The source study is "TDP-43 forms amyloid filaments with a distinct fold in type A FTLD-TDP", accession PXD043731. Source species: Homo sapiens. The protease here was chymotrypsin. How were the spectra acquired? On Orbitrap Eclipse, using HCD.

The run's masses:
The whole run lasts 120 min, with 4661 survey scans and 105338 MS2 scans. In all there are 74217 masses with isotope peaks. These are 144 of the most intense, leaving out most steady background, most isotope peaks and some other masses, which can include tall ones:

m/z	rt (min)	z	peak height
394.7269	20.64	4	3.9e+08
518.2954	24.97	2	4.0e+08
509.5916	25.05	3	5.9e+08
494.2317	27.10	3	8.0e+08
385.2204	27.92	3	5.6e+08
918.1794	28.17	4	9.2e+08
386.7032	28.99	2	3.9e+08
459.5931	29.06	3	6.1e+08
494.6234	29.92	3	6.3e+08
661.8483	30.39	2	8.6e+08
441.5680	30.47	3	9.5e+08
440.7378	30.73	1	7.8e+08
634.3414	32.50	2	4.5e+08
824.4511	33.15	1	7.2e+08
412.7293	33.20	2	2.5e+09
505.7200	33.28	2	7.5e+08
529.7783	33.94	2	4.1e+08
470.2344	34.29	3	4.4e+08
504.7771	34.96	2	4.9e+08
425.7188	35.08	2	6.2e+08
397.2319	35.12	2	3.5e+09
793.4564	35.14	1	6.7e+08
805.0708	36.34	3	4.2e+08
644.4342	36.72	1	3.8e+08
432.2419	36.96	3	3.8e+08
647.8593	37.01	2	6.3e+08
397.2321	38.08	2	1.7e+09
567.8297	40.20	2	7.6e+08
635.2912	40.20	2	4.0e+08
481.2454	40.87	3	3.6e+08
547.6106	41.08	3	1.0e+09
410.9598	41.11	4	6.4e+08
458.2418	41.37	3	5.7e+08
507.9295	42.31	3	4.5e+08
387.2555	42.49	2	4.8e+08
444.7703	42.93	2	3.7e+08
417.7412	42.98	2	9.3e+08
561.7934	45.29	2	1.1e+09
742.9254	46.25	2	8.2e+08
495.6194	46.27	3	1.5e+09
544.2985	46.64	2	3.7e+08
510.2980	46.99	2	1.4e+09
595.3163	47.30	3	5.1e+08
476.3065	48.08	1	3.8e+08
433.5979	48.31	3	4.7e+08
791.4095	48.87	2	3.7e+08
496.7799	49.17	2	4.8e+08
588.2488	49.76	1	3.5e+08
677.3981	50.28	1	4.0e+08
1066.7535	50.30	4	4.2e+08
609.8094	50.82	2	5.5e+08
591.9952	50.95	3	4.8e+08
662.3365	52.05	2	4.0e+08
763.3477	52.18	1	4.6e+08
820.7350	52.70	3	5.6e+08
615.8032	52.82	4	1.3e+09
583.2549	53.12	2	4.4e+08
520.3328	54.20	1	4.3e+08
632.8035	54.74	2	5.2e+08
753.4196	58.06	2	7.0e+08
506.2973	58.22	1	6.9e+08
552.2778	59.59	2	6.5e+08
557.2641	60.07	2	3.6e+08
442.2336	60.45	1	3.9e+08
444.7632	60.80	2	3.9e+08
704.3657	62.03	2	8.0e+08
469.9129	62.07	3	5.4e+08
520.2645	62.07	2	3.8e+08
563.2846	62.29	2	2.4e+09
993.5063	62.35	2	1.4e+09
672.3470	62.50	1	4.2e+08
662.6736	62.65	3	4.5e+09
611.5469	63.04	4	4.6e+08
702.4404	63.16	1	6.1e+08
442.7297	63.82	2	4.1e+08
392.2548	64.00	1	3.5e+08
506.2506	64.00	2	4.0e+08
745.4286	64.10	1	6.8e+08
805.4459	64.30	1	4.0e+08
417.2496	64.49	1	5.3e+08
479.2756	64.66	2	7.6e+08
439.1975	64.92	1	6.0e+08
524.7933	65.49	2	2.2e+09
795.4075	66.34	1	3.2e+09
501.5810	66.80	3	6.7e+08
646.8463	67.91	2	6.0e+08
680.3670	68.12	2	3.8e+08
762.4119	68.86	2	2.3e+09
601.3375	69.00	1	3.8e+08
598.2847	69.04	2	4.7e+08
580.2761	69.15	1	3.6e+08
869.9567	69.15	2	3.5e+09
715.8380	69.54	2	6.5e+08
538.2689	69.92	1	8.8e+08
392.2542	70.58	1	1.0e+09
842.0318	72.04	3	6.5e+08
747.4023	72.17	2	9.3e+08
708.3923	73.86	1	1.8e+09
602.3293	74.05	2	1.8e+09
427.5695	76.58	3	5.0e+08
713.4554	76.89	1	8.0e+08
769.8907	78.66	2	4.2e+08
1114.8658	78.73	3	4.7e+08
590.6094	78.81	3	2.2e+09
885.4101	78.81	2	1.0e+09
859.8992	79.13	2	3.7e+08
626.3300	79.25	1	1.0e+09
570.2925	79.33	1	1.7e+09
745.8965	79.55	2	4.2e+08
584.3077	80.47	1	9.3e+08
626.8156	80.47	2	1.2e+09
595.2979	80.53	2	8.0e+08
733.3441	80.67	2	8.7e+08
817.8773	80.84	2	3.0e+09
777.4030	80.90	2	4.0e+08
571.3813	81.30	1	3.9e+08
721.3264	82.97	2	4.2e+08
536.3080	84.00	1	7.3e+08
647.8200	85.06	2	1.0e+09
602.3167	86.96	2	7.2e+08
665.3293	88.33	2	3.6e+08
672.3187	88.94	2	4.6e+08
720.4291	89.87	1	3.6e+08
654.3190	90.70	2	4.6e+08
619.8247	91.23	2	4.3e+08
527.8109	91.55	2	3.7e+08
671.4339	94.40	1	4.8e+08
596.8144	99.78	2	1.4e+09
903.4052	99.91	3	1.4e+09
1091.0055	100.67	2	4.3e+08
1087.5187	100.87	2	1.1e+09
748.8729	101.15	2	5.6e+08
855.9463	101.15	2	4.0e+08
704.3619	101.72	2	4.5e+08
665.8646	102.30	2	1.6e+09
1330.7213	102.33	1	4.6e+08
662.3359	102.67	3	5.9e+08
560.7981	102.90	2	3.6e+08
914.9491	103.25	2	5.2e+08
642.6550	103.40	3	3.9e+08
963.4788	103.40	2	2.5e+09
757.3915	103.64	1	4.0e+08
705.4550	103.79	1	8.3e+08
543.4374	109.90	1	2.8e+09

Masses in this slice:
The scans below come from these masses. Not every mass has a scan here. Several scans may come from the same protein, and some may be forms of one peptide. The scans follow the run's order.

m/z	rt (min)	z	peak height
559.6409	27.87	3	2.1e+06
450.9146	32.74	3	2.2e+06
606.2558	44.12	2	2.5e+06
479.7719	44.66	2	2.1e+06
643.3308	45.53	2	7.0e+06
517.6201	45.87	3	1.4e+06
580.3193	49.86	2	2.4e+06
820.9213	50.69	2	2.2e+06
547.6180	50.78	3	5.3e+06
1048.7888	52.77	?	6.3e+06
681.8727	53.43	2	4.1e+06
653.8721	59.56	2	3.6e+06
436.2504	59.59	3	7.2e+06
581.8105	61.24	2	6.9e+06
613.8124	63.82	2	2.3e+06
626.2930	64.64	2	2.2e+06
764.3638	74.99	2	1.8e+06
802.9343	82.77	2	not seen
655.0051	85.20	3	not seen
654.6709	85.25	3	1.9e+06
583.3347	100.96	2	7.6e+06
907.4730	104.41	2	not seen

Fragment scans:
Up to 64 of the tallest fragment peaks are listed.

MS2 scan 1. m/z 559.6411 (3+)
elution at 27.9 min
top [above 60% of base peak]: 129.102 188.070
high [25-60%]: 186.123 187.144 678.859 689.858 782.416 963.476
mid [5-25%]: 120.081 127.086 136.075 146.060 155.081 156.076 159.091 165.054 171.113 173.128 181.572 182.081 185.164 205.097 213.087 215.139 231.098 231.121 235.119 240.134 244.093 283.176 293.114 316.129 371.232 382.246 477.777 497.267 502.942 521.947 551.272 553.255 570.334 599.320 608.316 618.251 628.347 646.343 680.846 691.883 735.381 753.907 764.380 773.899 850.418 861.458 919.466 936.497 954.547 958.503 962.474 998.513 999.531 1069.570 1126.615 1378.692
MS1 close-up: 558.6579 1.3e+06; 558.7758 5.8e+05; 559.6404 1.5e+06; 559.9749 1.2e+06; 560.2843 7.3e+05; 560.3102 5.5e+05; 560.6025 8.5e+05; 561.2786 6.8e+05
Fragment matches:
689.858 y(12)²⁺
782.416 y(14)²⁺
773.899 y(14)-NH3²⁺
136.075 imm Y
521.947 y(14)³⁺
182.081 y(1)
646.343 y(11)²⁺
497.267 b(6)-NH3
753.907 y(13)²⁺
936.497 y(7)
628.347 b(7)
680.846 y(12)-H2O²⁺
293.114 y(2)-NH3
919.466 y(7)-NH3
502.942 y(13)³⁺
171.113 b(2)
1378.692 y(12)
553.255 y(4)
Sequences that fit:
- IGKSGANINRIKDQY (0.99)

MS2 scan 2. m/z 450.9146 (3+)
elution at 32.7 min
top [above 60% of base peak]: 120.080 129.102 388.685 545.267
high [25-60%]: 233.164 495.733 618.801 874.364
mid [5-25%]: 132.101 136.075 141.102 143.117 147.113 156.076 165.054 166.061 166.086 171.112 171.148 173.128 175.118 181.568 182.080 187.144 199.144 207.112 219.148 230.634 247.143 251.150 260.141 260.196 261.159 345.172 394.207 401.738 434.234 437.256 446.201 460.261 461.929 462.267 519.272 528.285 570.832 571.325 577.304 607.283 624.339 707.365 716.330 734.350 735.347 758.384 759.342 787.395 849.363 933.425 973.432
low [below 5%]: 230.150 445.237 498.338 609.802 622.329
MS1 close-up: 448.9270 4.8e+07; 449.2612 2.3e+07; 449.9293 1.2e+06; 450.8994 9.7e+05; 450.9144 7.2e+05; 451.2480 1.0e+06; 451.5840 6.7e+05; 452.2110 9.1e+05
Fragment matches:
260.196 y(2)
577.304 y(5)
462.267 y(4)
132.101 y(1)
345.172 b(3)
445.237 b(8)²⁺
Sequences that fit:
- KDTKTTVDAMKL (0.90)

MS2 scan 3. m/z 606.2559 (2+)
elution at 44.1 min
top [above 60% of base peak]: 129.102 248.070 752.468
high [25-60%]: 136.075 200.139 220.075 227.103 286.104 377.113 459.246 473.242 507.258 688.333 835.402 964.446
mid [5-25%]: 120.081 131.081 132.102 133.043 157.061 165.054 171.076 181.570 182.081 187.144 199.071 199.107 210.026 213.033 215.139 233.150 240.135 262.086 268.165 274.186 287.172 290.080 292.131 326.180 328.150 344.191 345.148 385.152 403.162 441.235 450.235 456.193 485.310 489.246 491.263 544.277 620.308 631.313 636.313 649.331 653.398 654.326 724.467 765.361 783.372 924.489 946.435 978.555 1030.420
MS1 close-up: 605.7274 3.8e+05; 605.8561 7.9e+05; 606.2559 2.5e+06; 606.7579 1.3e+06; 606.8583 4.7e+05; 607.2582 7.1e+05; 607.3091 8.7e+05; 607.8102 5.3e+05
Fragment matches:
248.070 b(2)
136.075 imm Y
377.113 b(3)
220.075 a(2)
835.402 y(7)
688.333 y(6)
964.446 y(8)
473.242 y(3)
182.081 y(1)
345.148 y(2)
344.191 internal GSAK
120.081 imm F
544.277 y(4)
133.043 imm C(cam)
287.172 internal SAK
946.435 y(8)-H2O
631.313 y(5)
1030.420 b(9)
292.131 internal FGS
450.235 internal SAKY
Sequences that fit:
- SC[Carbamidomethyl]EFGSAKYY (0.99)

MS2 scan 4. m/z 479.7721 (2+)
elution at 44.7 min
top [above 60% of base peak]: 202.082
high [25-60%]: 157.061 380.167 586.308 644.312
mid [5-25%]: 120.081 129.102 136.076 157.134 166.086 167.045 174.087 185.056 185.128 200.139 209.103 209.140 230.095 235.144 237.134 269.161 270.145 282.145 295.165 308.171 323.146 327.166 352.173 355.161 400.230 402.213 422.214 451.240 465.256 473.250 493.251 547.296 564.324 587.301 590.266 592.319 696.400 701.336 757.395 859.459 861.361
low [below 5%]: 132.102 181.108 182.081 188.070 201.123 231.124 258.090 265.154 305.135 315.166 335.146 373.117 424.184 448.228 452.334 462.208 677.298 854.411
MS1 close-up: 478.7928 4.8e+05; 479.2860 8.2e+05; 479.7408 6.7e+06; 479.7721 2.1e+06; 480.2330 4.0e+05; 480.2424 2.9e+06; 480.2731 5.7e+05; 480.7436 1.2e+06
Fragment matches:
136.076 imm Y
269.161 y(2)
235.144 a(2)
696.400 y(6)
859.459 y(7)
132.102 y(1)
Sequences that fit:
- VYDIAKHL (0.85)
Probably mixed in: SNLGNAHVF (2+), giving y(1) 166.086, b(2) 202.082, y(2) 265.154, b(3) 315.166, y(3) 402.213, y(4) 473.250, y(6) 644.312, y(7) 757.395

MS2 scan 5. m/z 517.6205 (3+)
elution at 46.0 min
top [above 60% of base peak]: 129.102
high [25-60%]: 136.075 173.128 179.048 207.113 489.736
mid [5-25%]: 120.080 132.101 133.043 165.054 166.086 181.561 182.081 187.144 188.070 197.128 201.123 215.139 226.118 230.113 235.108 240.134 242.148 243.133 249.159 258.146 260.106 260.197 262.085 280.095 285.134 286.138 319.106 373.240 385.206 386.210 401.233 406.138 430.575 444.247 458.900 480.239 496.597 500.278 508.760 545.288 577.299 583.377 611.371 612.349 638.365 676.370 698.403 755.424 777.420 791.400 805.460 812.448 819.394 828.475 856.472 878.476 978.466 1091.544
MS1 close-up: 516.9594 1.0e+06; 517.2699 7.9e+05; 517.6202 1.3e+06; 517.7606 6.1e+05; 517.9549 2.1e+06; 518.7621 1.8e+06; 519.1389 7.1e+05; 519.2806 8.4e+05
Relative to scan 2, the neutral mass is about 200.12 Da heavier. The peaks in common include that scan's y(1), y(2) and y(5). Moved by the same mass: that scan's b(3) to 545.288 (b(5) here).
Fragment matches:
173.128 a(2)
201.123 b(2)
260.197 y(2)
545.288 b(5)
676.370 y(6)
577.299 y(5)
444.247 b(4)
777.420 y(7)
132.101 y(1)
878.476 y(8)
Sequences that fit:
- SLKDTKTTVDAMKL (0.90)

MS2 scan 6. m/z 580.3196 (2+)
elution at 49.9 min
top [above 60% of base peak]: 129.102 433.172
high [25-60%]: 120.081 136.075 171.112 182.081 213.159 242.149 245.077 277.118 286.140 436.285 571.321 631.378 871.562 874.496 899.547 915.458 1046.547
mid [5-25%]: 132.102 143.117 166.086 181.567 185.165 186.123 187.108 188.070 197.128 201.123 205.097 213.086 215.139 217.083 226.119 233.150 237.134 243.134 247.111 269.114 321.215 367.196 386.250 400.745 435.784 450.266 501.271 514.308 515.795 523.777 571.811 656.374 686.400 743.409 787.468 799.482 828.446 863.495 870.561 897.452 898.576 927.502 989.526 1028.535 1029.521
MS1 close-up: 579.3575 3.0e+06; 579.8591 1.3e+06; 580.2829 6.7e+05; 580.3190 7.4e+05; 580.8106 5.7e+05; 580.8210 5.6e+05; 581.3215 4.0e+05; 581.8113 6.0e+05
Fragment matches:
286.140 b(3)
171.112 b(2)
1046.547 y(11)
631.378 y(6)
915.458 b(10)
874.496 y(9)
787.468 y(8)
143.117 a(2)
132.102 y(1)
571.811 parent-NH3²⁺
1028.535 b(11)
523.777 y(11)²⁺
1029.521 y(11)-NH3
989.526 y(10)
Sequences that fit:
- IGDSGVGKSNLL (0.99)

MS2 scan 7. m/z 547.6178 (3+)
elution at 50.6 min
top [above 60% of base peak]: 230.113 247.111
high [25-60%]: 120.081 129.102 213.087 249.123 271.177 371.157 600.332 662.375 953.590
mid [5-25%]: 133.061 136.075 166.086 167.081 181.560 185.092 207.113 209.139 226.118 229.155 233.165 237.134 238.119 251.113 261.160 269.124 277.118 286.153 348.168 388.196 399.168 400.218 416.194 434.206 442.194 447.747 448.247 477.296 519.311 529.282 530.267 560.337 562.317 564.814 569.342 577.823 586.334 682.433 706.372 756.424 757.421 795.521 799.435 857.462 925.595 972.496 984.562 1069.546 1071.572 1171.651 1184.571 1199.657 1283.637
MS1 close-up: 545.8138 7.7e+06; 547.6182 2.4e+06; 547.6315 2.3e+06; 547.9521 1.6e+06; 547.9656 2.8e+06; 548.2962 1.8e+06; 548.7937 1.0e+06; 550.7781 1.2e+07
Fragment matches:
230.113 y(2)
213.087 y(2)-NH3
600.332 b(11)²⁺
120.081 imm F
706.372 b(13)²⁺
1199.657 b(11)
442.194 y(4)
564.814 b(10)²⁺
226.118 internal GAP
984.562 b(8)
133.061 y(1)
Sequences that fit:
- KVDIRFPQSGAPDPN (0.90)

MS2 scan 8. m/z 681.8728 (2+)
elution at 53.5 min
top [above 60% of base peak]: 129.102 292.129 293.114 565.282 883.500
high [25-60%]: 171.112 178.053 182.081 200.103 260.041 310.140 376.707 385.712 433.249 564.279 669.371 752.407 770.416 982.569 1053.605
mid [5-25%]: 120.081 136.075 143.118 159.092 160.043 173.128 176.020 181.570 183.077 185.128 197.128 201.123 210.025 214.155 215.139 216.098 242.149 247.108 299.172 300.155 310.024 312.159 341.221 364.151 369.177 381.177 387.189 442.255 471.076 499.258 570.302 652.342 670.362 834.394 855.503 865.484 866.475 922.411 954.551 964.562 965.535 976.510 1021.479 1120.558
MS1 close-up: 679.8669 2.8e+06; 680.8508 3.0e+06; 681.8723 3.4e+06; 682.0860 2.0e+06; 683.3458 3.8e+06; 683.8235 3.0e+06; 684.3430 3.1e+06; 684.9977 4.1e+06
Fragment matches:
883.500 b(9)
292.129 y(2)-H2O
293.114 y(2)-NH3
770.416 b(8)
200.103 internal QA
982.569 b(10)
752.407 b(8)-H2O
669.371 b(7)
433.249 b(9)-H2O²⁺
1053.605 b(11)
376.707 b(8)-H2O²⁺
171.112 internal AV
385.712 b(8)²⁺
182.081 y(1)
310.140 y(2)
136.075 imm Y
865.484 b(9)-H2O
299.172 internal QAV
570.302 b(6)
143.118 internal AV-CO
364.151 y(3)-NH3
201.123 internal VT
442.255 b(9)²⁺
381.177 y(3)
173.128 internal VT-CO
197.128 internal TI-H2O
499.258 b(5)
855.503 a(9)
866.475 b(9)-NH3
652.342 b(7)-NH3
964.562 b(10)-H2O
965.535 b(10)-NH3
215.139 internal TI
Sequences that fit:
- KNAGQAVTIVAQY (0.99)

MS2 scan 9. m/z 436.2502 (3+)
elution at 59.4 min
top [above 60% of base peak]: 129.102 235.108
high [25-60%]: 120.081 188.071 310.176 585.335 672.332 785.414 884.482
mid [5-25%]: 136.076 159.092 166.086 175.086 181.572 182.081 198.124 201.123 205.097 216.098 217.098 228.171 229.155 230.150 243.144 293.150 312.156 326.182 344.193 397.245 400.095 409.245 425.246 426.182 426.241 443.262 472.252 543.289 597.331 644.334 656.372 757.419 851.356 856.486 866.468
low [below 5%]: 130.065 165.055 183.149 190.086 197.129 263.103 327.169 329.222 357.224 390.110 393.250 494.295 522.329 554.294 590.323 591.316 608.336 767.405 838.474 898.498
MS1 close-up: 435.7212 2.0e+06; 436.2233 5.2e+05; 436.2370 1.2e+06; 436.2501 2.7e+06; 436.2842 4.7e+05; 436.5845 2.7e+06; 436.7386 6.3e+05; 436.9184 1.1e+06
Fragment matches:
785.414 b(7)
310.176 y(2)
585.335 b(5)
472.252 internal SRLD
656.372 b(6)
757.419 a(7)
136.076 imm Y
409.245 y(3)
293.150 y(2)-NH3
182.081 y(1)
201.123 b(2)
597.331 y(10)²⁺
898.498 b(8)
357.224 b(3)
767.405 b(7)-H2O
522.329 y(4)
Sequences that fit:
- ISRLDAELVKY (0.99)

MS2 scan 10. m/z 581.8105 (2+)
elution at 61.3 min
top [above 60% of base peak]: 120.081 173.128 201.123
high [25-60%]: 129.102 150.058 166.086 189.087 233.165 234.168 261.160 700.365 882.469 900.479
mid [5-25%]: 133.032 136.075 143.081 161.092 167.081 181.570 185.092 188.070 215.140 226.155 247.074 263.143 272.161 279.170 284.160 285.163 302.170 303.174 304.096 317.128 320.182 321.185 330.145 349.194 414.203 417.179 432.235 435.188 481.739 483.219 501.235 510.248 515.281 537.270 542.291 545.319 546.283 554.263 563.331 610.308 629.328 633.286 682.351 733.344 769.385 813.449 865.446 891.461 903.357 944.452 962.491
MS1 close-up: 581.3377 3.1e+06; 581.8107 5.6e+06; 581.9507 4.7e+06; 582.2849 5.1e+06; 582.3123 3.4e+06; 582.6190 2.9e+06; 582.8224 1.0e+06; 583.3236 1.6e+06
Fragment matches:
173.128 a(2)
201.123 b(2)
700.365 b(7)
882.469 b(9)-H2O
900.479 b(9)
150.058 y(1)
813.449 b(8)
263.143 y(2)
682.351 b(7)-H2O
962.491 y(9)
515.281 b(5)
272.161 b(3)
891.461 y(8)
Sequences that fit:
- SLAKDQGLSIM (0.99)

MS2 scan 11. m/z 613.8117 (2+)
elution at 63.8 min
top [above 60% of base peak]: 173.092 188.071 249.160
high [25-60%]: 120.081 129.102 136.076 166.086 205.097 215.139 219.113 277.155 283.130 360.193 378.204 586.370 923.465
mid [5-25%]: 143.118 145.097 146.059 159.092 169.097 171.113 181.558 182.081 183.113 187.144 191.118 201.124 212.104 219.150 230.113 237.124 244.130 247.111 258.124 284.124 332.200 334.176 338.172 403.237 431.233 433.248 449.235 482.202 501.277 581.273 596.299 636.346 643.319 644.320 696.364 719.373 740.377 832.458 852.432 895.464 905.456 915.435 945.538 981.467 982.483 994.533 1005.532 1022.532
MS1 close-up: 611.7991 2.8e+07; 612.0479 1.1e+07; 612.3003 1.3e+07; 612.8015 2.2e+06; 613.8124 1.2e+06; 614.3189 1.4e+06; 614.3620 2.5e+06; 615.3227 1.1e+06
Fragment matches:
205.097 y(1)
923.465 b(10)
360.193 b(8)-H2O²⁺
1022.532 b(11)
719.373 b(8)-H2O
852.432 b(9)
905.456 b(10)-H2O
159.092 imm W
994.533 a(11)
895.464 a(10)
230.113 b(3)
636.346 b(7)
212.104 b(3)-H2O
Sequences that fit:
- AGTLVGHTDAVW (0.90)

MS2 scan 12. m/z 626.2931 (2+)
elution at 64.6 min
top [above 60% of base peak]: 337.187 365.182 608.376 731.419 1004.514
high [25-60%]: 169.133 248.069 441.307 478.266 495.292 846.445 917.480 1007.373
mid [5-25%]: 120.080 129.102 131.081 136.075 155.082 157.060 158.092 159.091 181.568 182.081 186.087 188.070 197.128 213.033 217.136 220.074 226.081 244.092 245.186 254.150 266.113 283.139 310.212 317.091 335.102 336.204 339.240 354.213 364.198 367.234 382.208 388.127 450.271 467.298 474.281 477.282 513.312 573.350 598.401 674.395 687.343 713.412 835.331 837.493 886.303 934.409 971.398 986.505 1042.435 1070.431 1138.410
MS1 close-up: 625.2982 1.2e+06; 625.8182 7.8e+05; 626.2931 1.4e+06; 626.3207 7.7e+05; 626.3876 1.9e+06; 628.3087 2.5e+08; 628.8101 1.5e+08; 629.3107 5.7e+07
Fragment matches:
1004.514 y(9)
731.419 y(6)
846.445 y(7)
917.480 y(8)
248.069 b(2)
244.092 internal ADG
220.074 a(2)
474.281 y(3)
573.350 y(4)
317.091 b(3)-H2O
335.102 b(3)
986.505 y(9)-H2O
159.091 imm W
388.127 b(4)-H2O
934.409 b(9)
674.395 y(5)
713.412 y(6)-H2O
Sequences that fit:
- SC[Carbamidomethyl]SADGTVRLW (0.70)
- SC[Carbamidomethyl]SADGTVRIW (0.25)
The I/L forms fit the peaks equally well.

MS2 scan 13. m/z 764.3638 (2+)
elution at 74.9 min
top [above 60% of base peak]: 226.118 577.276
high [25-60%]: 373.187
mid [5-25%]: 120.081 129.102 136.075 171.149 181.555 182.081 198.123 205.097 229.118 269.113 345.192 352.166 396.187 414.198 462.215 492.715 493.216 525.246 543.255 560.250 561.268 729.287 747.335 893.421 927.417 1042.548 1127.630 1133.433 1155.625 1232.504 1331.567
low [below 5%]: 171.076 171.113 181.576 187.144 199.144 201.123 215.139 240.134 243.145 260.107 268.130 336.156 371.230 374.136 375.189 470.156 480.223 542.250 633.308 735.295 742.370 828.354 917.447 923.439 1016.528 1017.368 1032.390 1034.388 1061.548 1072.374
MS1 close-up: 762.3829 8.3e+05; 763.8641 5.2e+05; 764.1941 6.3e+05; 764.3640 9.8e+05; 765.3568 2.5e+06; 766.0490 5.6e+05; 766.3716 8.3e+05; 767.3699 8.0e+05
Fragment matches:
182.081 y(1)
136.075 imm Y
269.113 y(2)
260.107 b(2)
1016.528 b(9)
Sequences that fit:
- MQKMVADLVENSY (0.70)

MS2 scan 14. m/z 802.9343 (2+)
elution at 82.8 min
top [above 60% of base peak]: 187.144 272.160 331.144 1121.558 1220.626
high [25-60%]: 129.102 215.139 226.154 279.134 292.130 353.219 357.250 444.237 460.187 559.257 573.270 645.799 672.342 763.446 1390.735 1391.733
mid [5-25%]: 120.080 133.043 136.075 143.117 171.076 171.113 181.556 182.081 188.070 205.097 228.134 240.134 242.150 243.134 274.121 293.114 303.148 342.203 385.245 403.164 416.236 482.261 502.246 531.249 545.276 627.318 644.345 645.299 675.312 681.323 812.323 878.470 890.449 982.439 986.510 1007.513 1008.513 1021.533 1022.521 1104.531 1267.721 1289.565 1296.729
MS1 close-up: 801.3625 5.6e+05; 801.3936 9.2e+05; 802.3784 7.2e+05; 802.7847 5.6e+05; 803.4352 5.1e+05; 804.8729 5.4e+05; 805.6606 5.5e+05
Fragment matches:
1121.558 y(9)
272.160 b(3)
187.144 a(2)
1220.626 y(10)
763.446 y(6)
215.139 b(2)
1391.733 y(12) iso1
1390.735 y(12)
357.250 a(4)
292.130 y(2)-H2O
385.245 b(4)
136.075 imm Y
878.470 y(7)
1008.513 y(8) iso1
1007.513 y(8)
1104.531 y(9)-NH3
293.114 y(2)-NH3
182.081 y(1)
Sequences that fit:
- TLGLVNEDVRVVQY (0.99)

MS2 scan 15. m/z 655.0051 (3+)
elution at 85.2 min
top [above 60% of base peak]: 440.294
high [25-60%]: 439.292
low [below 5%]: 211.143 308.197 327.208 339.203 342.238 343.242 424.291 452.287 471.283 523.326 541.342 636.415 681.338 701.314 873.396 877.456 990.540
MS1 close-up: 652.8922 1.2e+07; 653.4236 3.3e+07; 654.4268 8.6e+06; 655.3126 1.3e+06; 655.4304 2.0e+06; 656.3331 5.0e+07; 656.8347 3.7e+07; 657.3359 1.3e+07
Fragment matches:
877.456 b(8)
681.338 b(6)
990.540 b(9)
873.396 y(8)
701.314 y(6)
Sequences that fit:
- AFHPVEPVLVTASEDHTL via the M+1 peak (0.90)

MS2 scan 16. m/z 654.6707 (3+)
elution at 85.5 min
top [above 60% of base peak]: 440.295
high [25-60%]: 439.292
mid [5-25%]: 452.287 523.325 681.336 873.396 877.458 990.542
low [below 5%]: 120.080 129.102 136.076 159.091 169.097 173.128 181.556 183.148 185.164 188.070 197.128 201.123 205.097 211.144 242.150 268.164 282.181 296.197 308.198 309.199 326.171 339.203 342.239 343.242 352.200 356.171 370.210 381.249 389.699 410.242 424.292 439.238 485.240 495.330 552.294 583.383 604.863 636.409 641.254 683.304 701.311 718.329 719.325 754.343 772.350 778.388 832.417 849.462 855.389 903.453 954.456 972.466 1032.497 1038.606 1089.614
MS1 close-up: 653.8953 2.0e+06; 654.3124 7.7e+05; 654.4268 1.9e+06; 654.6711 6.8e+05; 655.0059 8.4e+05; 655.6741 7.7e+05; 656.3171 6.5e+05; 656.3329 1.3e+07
Fragment matches:
877.458 b(8)
990.542 b(9)
873.396 y(8)
681.336 b(6)
701.311 y(6)
772.350 y(7)
972.466 y(9)
356.171 b(3)
855.389 y(8)-H2O
389.699 b(7)²⁺
120.080 imm F
754.343 y(7)-H2O
778.388 b(7)
326.171 internal PVE
683.304 y(6)-H2O
1089.614 b(10)
352.200 y(3)-H2O
954.456 y(9)-H2O
552.294 b(5)
849.462 a(8)
370.210 y(3)
485.240 y(4)
Sequences that fit:
- AFHPVEPVLVTASEDHTL (0.99)

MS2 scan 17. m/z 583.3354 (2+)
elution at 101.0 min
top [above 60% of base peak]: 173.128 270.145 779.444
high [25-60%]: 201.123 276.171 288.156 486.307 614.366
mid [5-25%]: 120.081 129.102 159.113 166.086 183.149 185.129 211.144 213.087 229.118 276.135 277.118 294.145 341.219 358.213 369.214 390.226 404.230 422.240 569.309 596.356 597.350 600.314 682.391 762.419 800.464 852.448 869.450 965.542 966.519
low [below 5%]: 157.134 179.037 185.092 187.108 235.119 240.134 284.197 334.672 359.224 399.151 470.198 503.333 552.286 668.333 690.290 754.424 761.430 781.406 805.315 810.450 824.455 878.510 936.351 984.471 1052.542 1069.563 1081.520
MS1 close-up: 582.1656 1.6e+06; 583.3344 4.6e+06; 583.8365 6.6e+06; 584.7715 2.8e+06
Fragment matches:
779.444 y(6)
173.128 a(2)
270.145 b(3)-H2O
201.123 b(2)
288.156 b(3)
276.171 internal FK
486.307 internal PIFK
614.366 internal PIFKQ
569.309 y(4)
422.240 y(3)
390.226 y(6)²⁺
211.144 internal PI
358.213 internal PIF
369.214 b(4)-H2O
965.542 y(8)
183.149 internal PI-CO
159.113 internal SV-CO
762.419 y(6)-NH3
294.145 y(2)
120.081 imm F
404.230 y(3)-H2O
166.086 y(1)
276.135 y(2)-H2O
277.118 y(2)-NH3
682.391 y(5)
878.510 y(7)
187.108 internal SV
552.286 y(4)-NH3
Sequences that fit:
- SISVPIFKQF (0.99)

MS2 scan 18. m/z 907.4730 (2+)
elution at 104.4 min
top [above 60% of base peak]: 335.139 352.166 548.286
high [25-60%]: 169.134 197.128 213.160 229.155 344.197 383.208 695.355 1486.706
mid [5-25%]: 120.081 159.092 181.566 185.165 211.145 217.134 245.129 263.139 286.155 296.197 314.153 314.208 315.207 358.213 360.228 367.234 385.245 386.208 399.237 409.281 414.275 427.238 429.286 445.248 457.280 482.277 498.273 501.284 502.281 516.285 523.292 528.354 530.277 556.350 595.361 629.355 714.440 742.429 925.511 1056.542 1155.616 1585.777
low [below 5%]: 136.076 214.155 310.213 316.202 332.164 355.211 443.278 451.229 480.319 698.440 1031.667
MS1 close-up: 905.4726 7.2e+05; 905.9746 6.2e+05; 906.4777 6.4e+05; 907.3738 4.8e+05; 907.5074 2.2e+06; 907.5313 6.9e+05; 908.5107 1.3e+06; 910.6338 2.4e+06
Fragment matches:
1486.706 b(13)
229.155 y(2)
1585.777 b(14)
925.511 b(8)
1056.542 b(9)
211.145 y(2)-H2O
1155.616 b(10)
310.213 y(3)-H2O
Sequences that fit:
- RIVGELEQMVSEDVPL (0.80)

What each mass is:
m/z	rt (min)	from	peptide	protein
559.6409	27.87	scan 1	IGKSGANINRIKDQY	HDLBP
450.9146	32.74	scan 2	KDTKTTVDAMKL	CHMP5
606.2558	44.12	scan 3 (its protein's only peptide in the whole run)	SC[Carbamidomethyl]EFGSAKYY	SLC25A3 (rests on one peptide)
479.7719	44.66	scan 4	VYDIAKHL	RAB11B (or a close relative)
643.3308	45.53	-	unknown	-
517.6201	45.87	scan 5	SLKDTKTTVDAMKL	CHMP5
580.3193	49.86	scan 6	IGDSGVGKSNLL	RAB11B (or a close relative)
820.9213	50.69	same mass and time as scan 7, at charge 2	KVDIRFPQSGAPDPN	HDLBP
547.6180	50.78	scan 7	KVDIRFPQSGAPDPN	HDLBP
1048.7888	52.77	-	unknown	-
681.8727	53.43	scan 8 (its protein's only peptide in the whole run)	KNAGQAVTIVAQY	DLG1 (rests on one peptide)
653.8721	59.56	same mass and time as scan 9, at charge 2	ISRLDAELVKY	CHMP5
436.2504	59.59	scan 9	ISRLDAELVKY	CHMP5
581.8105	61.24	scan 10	SLAKDQGLSIM	HDLBP
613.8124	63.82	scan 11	AGTLVGHTDAVW	STRN3
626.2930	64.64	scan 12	SC[Carbamidomethyl]SADGTVRLW (I or L uncertain)	STRN3 (or a close relative)
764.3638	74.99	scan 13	MQKMVADLVENSY (uncertain)	HDLBP, if the peptide is right
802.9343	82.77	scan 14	TLGLVNEDVRVVQY	SMCR8
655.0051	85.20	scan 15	AFHPVEPVLVTASEDHTL via the M+1 peak	STRN3
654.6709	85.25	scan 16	AFHPVEPVLVTASEDHTL	STRN3
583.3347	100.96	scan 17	SISVPIFKQF	HDLBP
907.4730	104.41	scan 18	RIVGELEQMVSEDVPL (uncertain)	HDLBP, if the peptide is right

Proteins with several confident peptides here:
- Scans 1, 7, 10 and 17: 4 peptides of Vigilin (HDLBP, Q00341). These scans cover residues 118-128, 451-465, 583-592 and 1158-1172 of its 1268 residues. Scans 13 and 18 may belong here too.
- Scans 2, 5 and 9: 3 peptides of Charged multivesicular body protein 5 (CHMP5, Q9NZZ3). These scans cover residues 35-45 and 98-111 of its 219 residues.
- Scans 4 and 6: 2 peptides of Ras-related protein Rab-11B (RAB11B, Q15907). These scans cover residues 17-28 and 90-97 of its 218 residues. Each could also come from a close relative.
- Scans 11, 12, 15 and 16: 3 peptides of Striatin-3 (STRN3, Q13033). These scans cover residues 487-504, 579-590 and 603-613 of its 797 residues. 1 of the peptides could also come from a close relative.